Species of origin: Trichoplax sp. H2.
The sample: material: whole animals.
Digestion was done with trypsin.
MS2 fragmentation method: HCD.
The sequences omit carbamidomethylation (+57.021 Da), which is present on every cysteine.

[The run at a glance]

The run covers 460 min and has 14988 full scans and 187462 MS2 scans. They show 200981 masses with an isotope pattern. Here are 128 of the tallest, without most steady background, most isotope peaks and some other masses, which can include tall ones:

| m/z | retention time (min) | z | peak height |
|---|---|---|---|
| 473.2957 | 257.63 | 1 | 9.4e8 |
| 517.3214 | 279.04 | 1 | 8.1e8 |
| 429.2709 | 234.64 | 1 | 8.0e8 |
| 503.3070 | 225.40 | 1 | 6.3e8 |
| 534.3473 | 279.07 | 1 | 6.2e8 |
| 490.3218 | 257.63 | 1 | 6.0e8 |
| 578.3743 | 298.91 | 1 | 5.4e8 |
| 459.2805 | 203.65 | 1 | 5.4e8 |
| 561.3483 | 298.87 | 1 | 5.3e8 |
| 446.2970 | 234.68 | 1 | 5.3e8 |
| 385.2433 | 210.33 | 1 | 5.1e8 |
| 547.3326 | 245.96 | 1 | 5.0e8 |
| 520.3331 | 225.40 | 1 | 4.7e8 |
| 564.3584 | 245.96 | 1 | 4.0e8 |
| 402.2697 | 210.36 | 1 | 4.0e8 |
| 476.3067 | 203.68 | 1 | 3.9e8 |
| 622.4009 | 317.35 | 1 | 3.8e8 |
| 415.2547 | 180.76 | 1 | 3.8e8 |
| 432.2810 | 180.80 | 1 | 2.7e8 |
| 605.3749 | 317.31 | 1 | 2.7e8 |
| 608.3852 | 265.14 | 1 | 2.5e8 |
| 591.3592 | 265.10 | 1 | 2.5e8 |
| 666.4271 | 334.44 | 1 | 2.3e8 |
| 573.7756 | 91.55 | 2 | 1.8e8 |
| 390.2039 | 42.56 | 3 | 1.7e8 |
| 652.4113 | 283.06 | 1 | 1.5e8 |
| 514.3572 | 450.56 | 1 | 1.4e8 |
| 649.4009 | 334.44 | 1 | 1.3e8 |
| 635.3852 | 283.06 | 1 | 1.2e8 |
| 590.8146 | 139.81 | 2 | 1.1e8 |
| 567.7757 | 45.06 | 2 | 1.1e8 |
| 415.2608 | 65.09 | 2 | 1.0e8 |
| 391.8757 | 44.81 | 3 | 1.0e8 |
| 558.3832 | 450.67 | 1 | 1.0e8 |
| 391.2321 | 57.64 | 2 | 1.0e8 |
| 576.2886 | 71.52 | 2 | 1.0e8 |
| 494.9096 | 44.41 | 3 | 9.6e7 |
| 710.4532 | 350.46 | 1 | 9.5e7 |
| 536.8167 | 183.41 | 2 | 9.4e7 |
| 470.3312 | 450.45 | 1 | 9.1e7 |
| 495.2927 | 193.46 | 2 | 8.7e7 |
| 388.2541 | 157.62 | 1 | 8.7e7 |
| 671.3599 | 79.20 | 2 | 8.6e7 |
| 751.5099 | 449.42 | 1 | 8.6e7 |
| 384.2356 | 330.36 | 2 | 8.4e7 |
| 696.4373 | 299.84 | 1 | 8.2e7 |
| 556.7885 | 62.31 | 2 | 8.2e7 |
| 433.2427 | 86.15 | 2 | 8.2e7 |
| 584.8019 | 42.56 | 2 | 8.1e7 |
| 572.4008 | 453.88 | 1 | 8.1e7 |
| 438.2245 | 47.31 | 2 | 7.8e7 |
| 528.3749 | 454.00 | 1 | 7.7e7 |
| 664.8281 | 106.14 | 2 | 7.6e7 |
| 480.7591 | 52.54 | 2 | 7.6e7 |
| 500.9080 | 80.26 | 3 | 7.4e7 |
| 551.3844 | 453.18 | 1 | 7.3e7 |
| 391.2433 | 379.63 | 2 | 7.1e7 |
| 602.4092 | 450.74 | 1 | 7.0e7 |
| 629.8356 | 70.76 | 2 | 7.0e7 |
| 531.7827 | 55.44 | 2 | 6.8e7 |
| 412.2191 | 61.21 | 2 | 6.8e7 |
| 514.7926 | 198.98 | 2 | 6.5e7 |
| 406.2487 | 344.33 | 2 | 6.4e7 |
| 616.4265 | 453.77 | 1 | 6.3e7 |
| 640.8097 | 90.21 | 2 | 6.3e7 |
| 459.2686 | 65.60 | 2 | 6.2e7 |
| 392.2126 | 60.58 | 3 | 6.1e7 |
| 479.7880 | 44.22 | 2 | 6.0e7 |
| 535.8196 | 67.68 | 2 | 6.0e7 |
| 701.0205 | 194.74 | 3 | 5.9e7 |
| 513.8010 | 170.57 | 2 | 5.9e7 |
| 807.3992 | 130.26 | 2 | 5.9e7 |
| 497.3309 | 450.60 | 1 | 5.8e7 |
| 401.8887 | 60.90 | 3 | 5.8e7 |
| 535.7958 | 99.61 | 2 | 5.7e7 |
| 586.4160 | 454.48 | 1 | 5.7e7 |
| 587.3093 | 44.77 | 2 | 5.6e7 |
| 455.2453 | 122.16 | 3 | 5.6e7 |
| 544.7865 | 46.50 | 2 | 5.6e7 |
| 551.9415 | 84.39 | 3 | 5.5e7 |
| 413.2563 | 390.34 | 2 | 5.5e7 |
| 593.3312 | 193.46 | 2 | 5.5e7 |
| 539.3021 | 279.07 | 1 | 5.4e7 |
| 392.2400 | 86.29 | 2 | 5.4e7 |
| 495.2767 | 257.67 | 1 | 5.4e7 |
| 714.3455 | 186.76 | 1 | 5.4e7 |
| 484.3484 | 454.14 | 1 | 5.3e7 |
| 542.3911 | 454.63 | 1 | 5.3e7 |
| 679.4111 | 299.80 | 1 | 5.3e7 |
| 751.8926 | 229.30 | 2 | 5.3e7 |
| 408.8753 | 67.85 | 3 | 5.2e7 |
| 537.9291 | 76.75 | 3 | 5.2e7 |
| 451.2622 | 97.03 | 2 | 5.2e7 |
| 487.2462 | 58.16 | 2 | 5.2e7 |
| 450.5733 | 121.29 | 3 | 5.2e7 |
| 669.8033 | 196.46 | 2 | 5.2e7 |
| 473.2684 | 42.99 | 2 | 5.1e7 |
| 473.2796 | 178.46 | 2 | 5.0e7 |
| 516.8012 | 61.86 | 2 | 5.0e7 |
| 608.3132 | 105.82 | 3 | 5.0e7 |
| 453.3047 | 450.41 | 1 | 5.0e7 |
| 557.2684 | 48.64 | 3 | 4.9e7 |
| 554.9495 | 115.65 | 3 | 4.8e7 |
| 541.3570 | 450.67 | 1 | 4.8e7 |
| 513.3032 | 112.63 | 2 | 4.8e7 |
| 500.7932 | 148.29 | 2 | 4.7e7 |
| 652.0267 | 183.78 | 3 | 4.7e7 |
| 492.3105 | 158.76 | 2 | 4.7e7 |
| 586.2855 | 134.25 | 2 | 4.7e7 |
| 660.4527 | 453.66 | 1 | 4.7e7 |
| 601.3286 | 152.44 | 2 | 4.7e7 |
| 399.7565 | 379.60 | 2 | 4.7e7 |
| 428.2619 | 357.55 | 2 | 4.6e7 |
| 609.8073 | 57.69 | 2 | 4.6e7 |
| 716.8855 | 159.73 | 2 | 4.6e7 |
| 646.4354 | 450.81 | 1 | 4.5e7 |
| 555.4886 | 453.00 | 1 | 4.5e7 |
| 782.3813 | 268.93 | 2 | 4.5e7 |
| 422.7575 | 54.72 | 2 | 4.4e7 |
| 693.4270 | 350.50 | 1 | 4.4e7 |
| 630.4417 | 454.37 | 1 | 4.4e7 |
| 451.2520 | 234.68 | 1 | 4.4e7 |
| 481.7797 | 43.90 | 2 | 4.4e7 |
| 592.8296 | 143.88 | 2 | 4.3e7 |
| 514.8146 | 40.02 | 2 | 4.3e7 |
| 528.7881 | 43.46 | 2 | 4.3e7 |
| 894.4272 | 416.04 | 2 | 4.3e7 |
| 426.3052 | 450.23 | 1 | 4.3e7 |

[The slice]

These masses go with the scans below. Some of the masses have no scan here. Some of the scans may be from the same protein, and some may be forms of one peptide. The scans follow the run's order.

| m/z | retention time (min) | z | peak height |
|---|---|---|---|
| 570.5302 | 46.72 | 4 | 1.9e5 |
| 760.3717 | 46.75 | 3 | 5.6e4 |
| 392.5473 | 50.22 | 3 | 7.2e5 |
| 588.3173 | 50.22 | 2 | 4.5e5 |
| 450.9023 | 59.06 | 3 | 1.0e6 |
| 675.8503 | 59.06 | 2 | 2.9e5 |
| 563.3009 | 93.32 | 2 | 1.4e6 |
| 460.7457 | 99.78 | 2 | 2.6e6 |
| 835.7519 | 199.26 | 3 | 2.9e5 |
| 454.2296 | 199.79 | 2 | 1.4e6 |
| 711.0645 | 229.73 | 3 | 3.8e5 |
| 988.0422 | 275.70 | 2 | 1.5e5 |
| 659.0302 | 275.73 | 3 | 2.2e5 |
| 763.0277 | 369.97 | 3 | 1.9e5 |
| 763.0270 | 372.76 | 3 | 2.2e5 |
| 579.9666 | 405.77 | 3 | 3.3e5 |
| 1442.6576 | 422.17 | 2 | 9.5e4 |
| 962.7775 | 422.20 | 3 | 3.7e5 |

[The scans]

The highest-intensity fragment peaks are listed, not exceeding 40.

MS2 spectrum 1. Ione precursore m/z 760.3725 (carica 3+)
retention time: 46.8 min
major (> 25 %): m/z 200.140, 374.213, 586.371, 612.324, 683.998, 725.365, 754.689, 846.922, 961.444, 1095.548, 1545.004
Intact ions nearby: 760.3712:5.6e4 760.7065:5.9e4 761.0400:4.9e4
Matched peaks: 374.213 -> y3 +AQR | 586.371 -> y5 +VL | 1095.548 -> y9 | 612.324 -> y10²⁺ +K | 725.365 -> y12²⁺ +PE | 846.922 -> y14²⁺ +NE | 961.444 -> y16²⁺ +ND | 683.998 -> y17³⁺ +K | 754.689 -> parent-NH3³⁺ | 200.140 -> internal AK
Proposed sequence: SAAKNDNEPEKDEHQVLAQR (90%)

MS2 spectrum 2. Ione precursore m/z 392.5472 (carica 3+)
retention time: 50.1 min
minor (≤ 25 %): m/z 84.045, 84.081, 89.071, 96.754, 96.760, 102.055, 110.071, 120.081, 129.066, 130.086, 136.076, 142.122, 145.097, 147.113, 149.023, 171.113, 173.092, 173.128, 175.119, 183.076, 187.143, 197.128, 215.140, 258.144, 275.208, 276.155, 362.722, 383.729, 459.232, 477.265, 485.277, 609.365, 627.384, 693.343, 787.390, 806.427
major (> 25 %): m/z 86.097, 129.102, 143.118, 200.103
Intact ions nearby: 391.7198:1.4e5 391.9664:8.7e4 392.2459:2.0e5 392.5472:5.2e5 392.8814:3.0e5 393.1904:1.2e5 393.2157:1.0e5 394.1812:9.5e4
Matched peaks: 147.113 -> y1 +K | 275.208 -> y2 +K | 477.265 -> y4 +SD | 693.343 -> y6 +SE | 806.427 -> y7 +I | 171.113 -> b2 +GL | 129.102 -> y1-H2O | 130.086 -> y1-NH3 | 459.232 -> y8-NH3²⁺ | 143.118 -> a2 | 200.103 -> internal AQ | 84.045 -> imm E-H2O | 84.081 -> imm K-NH3 | 86.097 -> imm L/I | 102.055 -> imm E
Proposed sequence: GLAQISESDKK (99%)

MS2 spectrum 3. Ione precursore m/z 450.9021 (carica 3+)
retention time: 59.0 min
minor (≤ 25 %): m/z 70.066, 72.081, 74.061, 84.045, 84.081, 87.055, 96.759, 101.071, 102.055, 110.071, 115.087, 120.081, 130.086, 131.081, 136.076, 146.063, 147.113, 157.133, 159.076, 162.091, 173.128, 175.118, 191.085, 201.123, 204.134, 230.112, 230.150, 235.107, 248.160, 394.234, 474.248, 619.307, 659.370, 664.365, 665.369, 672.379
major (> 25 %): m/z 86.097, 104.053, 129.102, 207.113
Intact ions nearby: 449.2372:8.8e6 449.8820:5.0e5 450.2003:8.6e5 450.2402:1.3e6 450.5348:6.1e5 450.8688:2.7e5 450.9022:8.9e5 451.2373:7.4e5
Matched peaks: 147.113 -> y1 +K | 74.061 -> y1²⁺ | 248.160 -> y2 +T | 619.307 -> y11²⁺ | 201.123 -> b2 +LS | 129.102 -> y1-H2O | 130.086 -> y1-NH3 | 474.248 -> y8-NH3²⁺ | 173.128 -> a2 | 230.150 -> a3 | 72.081 -> imm V | 84.045 -> imm E-H2O | 84.081 -> imm K-NH3 | 86.097 -> imm L/I | 101.071 -> imm Q | 102.055 -> imm E | 104.053 -> imm M
Proposed sequence: LSGEQVKTEMTK (90%)

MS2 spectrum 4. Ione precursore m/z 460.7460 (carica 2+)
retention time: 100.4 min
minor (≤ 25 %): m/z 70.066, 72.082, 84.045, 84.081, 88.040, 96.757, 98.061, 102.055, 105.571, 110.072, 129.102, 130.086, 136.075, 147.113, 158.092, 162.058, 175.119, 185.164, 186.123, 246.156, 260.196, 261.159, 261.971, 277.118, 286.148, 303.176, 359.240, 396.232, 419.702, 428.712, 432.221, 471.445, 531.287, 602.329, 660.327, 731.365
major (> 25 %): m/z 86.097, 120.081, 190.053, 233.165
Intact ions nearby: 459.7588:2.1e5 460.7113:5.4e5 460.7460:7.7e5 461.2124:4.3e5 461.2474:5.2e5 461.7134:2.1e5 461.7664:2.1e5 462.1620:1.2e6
Matched peaks: 175.119 -> y1 +R | 303.176 -> y2 +Q | 432.221 -> y3 +E | 531.287 -> y4 +V | 660.327 -> y5 +E | 261.159 -> b2 +LF | 158.092 -> y1-NH3 | 286.148 -> y2-NH3 | 233.165 -> a2 | 277.118 -> internal FE | 72.082 -> imm V | 84.045 -> imm E-H2O | 86.097 -> imm L/I | 102.055 -> imm E | 120.081 -> imm F
Proposed sequence: LFEVEQR (95%)

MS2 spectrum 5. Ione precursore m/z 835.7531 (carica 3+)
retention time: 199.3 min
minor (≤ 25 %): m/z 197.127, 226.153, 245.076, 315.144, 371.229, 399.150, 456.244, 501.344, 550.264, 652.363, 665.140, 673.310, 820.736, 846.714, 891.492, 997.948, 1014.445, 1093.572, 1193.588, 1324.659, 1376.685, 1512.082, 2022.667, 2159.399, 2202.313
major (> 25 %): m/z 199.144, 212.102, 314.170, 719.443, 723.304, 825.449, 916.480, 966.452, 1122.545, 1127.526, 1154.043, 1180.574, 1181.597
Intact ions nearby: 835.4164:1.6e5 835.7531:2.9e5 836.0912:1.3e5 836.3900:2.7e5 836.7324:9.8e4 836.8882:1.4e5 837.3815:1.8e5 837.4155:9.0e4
Matched peaks: 501.344 -> y4 | 719.443 -> y6 +AF | 891.492 -> y8 +GD | 1093.572 -> y10 +SD | 1180.574 -> y11 +S | 1376.685 -> y13 +PV | 916.480 -> y17²⁺ | 199.144 -> b2 +VV | 314.170 -> b3 +D | 673.310 -> b6 +EET | 1324.659 -> b12 | 371.229 -> y3-NH3 | 456.244 -> internal ETPK | 652.363 -> internal PKTEPV
Proposed sequence: VVDEETPKTEPVSSDGDAFLQIK selected as M+1 (90%)

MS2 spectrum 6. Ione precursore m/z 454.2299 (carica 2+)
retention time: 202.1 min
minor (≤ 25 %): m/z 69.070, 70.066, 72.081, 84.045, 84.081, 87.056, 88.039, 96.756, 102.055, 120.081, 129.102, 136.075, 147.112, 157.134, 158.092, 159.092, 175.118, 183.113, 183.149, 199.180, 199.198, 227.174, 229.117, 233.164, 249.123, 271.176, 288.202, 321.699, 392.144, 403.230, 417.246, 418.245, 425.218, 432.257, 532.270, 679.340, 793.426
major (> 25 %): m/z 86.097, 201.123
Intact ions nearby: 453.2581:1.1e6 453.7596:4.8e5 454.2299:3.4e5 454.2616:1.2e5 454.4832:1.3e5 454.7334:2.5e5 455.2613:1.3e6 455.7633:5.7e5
Matched peaks: 175.118 -> y1 +R | 288.202 -> y2 +I | 403.230 -> y3 +D | 532.270 -> y4 +E | 679.340 -> y5 +F | 229.117 -> b2 +DL | 158.092 -> y1-NH3 | 271.176 -> y2-NH3 | 88.039 -> a1 | 201.123 -> a2 | 392.144 -> internal FED | 84.045 -> imm E-H2O | 86.097 -> imm L/I | 102.055 -> imm E | 120.081 -> imm F
Proposed sequence: DLFEDIR (99%)

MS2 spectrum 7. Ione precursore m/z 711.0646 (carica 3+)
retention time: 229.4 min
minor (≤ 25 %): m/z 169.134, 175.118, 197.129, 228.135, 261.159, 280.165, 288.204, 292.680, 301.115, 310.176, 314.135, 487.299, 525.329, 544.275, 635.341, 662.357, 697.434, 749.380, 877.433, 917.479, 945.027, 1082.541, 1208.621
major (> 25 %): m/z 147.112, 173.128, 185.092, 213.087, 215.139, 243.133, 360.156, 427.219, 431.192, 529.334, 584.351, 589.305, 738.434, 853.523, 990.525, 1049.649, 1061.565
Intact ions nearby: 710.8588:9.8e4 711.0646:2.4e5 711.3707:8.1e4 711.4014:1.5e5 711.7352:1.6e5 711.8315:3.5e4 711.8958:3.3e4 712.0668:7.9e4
Matched peaks: 175.118 -> y1 +R | 487.299 -> y4 +PSK | 584.351 -> y5 +P | 292.680 -> y5²⁺ | 697.434 -> y6 +I | 853.523 -> y8 +GV | 1049.649 -> y10 +PV | 525.329 -> y10²⁺ | 738.434 -> y14²⁺ | 945.027 -> y18²⁺ | 243.133 -> b2 +LE | 1082.541 -> b10 | 215.139 -> a2 | 169.134 -> internal PV-CO | 185.092 -> internal PS | 197.129 -> internal PV | 301.115 -> internal GQD | 314.135 -> internal PSE | 427.219 -> internal LPSE
Proposed sequence: LEGQDLPSELPVGVIPPSKR (90%)

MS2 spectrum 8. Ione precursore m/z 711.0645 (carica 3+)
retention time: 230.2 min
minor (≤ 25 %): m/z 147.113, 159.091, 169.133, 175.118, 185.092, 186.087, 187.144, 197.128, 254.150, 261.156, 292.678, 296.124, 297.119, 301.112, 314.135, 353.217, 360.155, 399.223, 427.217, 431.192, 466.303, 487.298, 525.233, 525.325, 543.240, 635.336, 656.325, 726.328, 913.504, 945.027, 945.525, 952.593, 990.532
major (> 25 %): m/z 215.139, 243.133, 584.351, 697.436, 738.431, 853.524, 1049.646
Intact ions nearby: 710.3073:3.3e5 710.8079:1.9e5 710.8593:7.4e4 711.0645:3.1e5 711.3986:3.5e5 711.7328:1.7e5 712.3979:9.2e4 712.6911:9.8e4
The same precursor as scan 7. Recurring here: scan 7's y5, y5²⁺, y6, y8, y10, y10²⁺, y14²⁺ and y18²⁺.
Matched peaks: 175.118 -> y1 +R | 487.298 -> y4 +PSK | 584.351 -> y5 +P | 292.678 -> y5²⁺ | 697.436 -> y6 +I | 853.524 -> y8 +GV | 952.593 -> y9 +V | 1049.646 -> y10 +P | 525.325 -> y10²⁺ | 738.431 -> y14²⁺ | 945.027 -> y18²⁺ | 243.133 -> b2 +LE | 543.240 -> b5 +GQD | 656.325 -> b6 +L | 525.233 -> b5-H2O | 215.139 -> a2 | 169.133 -> internal PV-CO | 185.092 -> internal PS | 186.087 -> internal GQ | 197.128 -> internal PV | 254.150 -> internal PVG | 296.124 -> internal PSE-H2O | 301.112 -> internal GQD | 314.135 -> internal PSE | 353.217 -> internal PVGV | 427.217 -> internal LPSE | 466.303 -> internal PVGVI
Proposed sequence: LEGQDLPSELPVGVIPPSKR (99%)

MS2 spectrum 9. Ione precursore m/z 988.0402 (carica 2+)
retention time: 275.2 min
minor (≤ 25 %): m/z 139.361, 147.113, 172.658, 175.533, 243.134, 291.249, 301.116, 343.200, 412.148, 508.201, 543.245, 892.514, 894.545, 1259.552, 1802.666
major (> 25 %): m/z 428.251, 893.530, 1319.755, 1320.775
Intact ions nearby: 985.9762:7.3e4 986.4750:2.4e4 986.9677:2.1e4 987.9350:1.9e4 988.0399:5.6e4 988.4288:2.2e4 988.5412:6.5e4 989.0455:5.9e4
Relative to scan 8, the neutral mass is about 156.11 Da lighter. Recurring here: scan 8's b2 and b5. Shifted by that mass: scan 8's y5 to 428.251 (y4 here).
Matched peaks: 147.113 -> y1 +K | 428.251 -> y4 +PPS | 1319.755 -> y13 | 243.134 -> b2 +LE | 543.245 -> b5 +GQD | 301.116 -> internal GQD
Proposed sequence: LEGQDLPSELPVGVIPPSK (90%)

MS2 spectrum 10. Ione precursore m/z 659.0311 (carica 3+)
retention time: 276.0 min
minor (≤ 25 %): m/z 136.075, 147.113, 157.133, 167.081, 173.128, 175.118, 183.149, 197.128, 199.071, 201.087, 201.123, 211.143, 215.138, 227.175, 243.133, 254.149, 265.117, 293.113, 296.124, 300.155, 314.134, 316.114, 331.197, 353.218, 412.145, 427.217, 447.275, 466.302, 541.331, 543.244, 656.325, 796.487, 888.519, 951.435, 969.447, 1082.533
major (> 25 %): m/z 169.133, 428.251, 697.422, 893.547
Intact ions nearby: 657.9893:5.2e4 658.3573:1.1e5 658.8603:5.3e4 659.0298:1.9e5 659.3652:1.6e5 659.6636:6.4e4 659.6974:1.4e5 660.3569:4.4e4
Same neutral mass as scan 9, in a different charge state. Recurring here: scan 9's b2, b5, y1 and y4.
Matched peaks: 147.113 -> y1 +K | 331.197 -> y3 +PS | 428.251 -> y4 +P | 541.331 -> y5 +I | 697.422 -> y7 +GV | 796.487 -> y8 +V | 893.547 -> y9 +P | 447.275 -> y9²⁺ | 243.133 -> b2 +LE | 300.155 -> b3 +G | 543.244 -> b5 +QD | 656.325 -> b6 +L | 969.447 -> b9 +PSE | 1082.533 -> b10 +L | 951.435 -> b9-H2O | 215.138 -> a2 | 169.133 -> internal PV-CO | 183.149 -> internal LP-CO | 197.128 -> internal PV | 211.143 -> internal LP | 254.149 -> internal PVG | 296.124 -> internal PSE-H2O | 314.134 -> internal PSE | 353.218 -> internal PVGV | 427.217 -> internal LPSE | 466.302 -> internal PVGVI
Proposed sequence: LEGQDLPSELPVGVIPPSK (99%)

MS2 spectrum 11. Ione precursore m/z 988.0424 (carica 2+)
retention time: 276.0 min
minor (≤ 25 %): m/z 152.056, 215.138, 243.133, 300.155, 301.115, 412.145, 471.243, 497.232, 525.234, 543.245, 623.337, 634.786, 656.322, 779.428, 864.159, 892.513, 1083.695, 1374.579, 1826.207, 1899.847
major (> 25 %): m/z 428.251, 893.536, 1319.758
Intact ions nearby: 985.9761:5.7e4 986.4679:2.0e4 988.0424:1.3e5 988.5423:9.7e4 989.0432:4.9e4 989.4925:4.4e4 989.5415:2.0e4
The same neutral mass as scan 10, in a different charge state and at about the same time. Shared peaks include that scan's b2, b3, b5, b6, y4 and y9.
Matched peaks: 428.251 -> y4 | 893.536 -> y9 | 1319.758 -> y13 | 243.133 -> b2 +LE | 300.155 -> b3 +G | 543.245 -> b5 +QD | 656.322 -> b6 +L | 525.234 -> b5-H2O | 215.138 -> a2 | 301.115 -> internal GQD | 623.337 -> internal PSELPV
Proposed sequence: LEGQDLPSELPVGVIPPSK (90%)

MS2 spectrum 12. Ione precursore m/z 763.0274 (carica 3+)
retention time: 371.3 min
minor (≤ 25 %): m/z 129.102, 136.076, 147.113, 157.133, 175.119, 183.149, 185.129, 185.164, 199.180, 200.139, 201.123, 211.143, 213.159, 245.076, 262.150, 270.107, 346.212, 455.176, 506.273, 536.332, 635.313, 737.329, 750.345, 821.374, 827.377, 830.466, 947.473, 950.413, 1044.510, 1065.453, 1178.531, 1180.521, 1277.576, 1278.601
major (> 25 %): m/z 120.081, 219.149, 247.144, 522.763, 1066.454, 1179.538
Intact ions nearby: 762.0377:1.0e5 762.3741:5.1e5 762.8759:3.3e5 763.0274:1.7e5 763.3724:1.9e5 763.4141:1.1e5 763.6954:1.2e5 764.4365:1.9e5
Matched peaks: 147.113 -> y1 +K | 737.329 -> y6 | 947.473 -> y8 +PL | 1044.510 -> y9 +P | 522.763 -> y9²⁺ | 201.123 -> b2 +IS | 827.377 -> b8 | 129.102 -> y1-H2O | 270.107 -> internal PGD | 120.081 -> imm F
Proposed sequence: ISSEHSVSPGDFPPLAMMQEK (90%)

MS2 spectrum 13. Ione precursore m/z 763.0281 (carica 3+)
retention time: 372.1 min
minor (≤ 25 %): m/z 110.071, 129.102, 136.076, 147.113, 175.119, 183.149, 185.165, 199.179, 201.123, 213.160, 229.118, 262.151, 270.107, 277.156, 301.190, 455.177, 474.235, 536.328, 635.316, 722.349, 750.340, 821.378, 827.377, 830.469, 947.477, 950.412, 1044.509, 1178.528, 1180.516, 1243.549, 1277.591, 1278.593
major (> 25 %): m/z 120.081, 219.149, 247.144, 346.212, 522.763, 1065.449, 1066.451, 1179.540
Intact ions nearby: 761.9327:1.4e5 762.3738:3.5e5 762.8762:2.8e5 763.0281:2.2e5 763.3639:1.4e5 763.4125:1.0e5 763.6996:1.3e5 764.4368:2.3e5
The same precursor as scan 12. Recurring here: scan 12's b2, b8, y1, y8, y9 and y9²⁺.
Matched peaks: 147.113 -> y1 +K | 947.477 -> y8 | 474.235 -> y8²⁺ | 1044.509 -> y9 +P | 522.763 -> y9²⁺ | 201.123 -> b2 +IS | 827.377 -> b8 | 1243.549 -> b12 | 129.102 -> y1-H2O | 722.349 -> b7-H2O | 270.107 -> internal PGD | 110.071 -> imm H | 120.081 -> imm F
Proposed sequence: ISSEHSVSPGDFPPLAMMQEK (90%)

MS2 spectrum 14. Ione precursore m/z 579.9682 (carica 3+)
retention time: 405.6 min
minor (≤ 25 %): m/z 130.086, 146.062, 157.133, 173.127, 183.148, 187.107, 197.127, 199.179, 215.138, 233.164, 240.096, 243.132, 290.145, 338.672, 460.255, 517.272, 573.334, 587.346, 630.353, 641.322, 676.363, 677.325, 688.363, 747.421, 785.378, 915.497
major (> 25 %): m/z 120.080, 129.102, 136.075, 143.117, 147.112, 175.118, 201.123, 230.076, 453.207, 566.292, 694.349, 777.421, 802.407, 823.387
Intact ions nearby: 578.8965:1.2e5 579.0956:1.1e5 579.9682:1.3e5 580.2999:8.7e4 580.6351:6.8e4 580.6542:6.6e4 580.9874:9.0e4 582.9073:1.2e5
Matched peaks: 175.118 -> y1 +R | 290.145 -> y2 +D | 453.207 -> y3 +Y | 566.292 -> y4 +I | 694.349 -> y5 +Q | 823.387 -> y6 +E | 460.255 -> b4 | 573.334 -> b5 +I | 688.363 -> b6 +D | 802.407 -> b7 +N | 915.497 -> b8 +L | 677.325 -> y5-NH3 | 338.672 -> y5-H2O²⁺ | 785.378 -> b7-NH3 | 173.127 -> internal SL-CO | 201.123 -> internal SL | 215.138 -> internal LE-CO | 230.076 -> internal DN | 243.132 -> internal LE | 136.075 -> imm Y
Proposed sequence: KMSLIDNLEQIYDR (99%)

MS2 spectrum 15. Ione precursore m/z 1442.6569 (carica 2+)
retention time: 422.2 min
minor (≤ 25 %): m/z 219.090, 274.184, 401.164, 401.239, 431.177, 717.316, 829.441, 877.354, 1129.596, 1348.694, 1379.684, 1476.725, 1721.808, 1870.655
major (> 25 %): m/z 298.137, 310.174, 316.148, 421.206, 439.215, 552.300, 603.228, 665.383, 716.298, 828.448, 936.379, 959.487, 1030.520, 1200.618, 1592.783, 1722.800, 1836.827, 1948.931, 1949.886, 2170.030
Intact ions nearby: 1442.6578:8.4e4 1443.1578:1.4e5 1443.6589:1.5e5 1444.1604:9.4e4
Matched peaks: 310.174 -> y2 +YK | 439.215 -> y3 +E | 552.300 -> y4 +I | 665.383 -> y5 +L | 828.448 -> y6 +Y | 959.487 -> y7 +M | 1030.520 -> y8 +A | 1129.596 -> y9 +V | 1200.618 -> y10 +A | 1476.725 -> y12 +EF | 1948.931 -> y16 | 316.148 -> b3 +LSD | 716.298 -> b7 | 936.379 -> b9 +GY | 421.206 -> y3-H2O | 298.137 -> b3-H2O | 401.164 -> internal DLDG | 431.177 -> internal SDLD
Proposed sequence: LSDLDGDGYLDEDEFAVAMYLIEYK (99%)

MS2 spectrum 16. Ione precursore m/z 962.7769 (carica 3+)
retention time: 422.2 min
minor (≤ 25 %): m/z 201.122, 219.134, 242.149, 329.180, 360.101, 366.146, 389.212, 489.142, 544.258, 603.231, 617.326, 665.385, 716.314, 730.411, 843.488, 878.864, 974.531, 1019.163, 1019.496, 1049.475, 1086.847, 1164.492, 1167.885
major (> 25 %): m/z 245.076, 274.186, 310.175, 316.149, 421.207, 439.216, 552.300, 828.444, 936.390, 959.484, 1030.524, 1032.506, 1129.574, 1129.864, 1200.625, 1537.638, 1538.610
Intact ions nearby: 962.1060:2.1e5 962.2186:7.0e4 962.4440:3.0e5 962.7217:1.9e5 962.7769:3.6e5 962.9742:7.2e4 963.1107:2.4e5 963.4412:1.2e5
Matched peaks: 310.175 -> y2 +YK | 439.216 -> y3 +E | 552.300 -> y4 +I | 665.385 -> y5 +L | 828.444 -> y6 +Y | 959.484 -> y7 +M | 1030.524 -> y8 +A | 1200.625 -> y10 +AV | 201.122 -> b2 +LS | 316.149 -> b3 +D | 544.258 -> b5 +LD | 936.390 -> b9 | 1049.475 -> b10 +L | 1164.492 -> b11 +D | 421.207 -> y3-H2O | 242.149 -> internal AVA | 245.076 -> internal DE | 360.101 -> internal DED | 366.146 -> internal AMY | 489.142 -> internal DEDE
Proposed sequence: LSDLDGDGYLDEDEFAVAMYLIEYK selected as M+2 (99%)

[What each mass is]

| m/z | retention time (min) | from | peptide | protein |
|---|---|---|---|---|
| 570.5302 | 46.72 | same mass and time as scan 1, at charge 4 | SAAKNDNEPEKDEHQVLAQR | HP domain-containing protein (B3RR78) |
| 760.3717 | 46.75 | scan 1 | SAAKNDNEPEKDEHQVLAQR | HP domain-containing protein (B3RR78) |
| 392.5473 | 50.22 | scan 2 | GLAQISESDKK | HP domain-containing protein (B3RR78) |
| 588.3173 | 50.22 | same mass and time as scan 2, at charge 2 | GLAQISESDKK | HP domain-containing protein (B3RR78) |
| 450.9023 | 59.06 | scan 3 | LSGEQVKTEMTK | Uncharacterized protein (B3RLI5) |
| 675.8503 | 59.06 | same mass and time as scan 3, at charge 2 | LSGEQVKTEMTK | Uncharacterized protein (B3RLI5) |
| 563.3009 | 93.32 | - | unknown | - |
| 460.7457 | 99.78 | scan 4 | LFEVEQR | Uncharacterized protein (B3RLI5) |
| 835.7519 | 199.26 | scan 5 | VVDEETPKTEPVSSDGDAFLQIK selected as M+1 | HP domain-containing protein (B3RR78) |
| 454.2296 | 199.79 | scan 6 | DLFEDIR | Uncharacterized protein (B3RLI5) |
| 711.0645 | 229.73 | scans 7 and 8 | LEGQDLPSELPVGVIPPSKR | Uncharacterized protein (B3RLI5) |
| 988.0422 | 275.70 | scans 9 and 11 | LEGQDLPSELPVGVIPPSK | Uncharacterized protein (B3RLI5) |
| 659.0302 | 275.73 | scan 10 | LEGQDLPSELPVGVIPPSK | Uncharacterized protein (B3RLI5) |
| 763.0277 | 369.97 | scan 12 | ISSEHSVSPGDFPPLAMMQEK | Uncharacterized protein (B3RLI5) |
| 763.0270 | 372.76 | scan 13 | ISSEHSVSPGDFPPLAMMQEK | Uncharacterized protein (B3RLI5) |
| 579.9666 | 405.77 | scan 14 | KMSLIDNLEQIYDR | Uncharacterized protein (B3RLI5) |
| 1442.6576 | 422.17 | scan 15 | LSDLDGDGYLDEDEFAVAMYLIEYK | Uncharacterized protein (B3RLI5) |
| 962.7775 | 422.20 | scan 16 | LSDLDGDGYLDEDEFAVAMYLIEYK selected as M+2 | Uncharacterized protein (B3RLI5) |

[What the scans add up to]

- Scans 1, 2 and 5: 3 peptides of HP domain-containing protein (TRIADDRAFT_54138, B3RR78, Trichoplax adhaerens). These scans cover residues 314-333, 343-353 and 454-476 of its 1548 residues.
- Scans 3, 4, 6, 7, 8, 9, 10, 11, 12, 13, 14, 15 and 16: 8 peptides of Uncharacterized protein (TRIADDRAFT_18691, B3RLI5, Trichoplax adhaerens). These scans cover residues 268-281, 326-360, 460-471 and 485-529 of its 538 residues.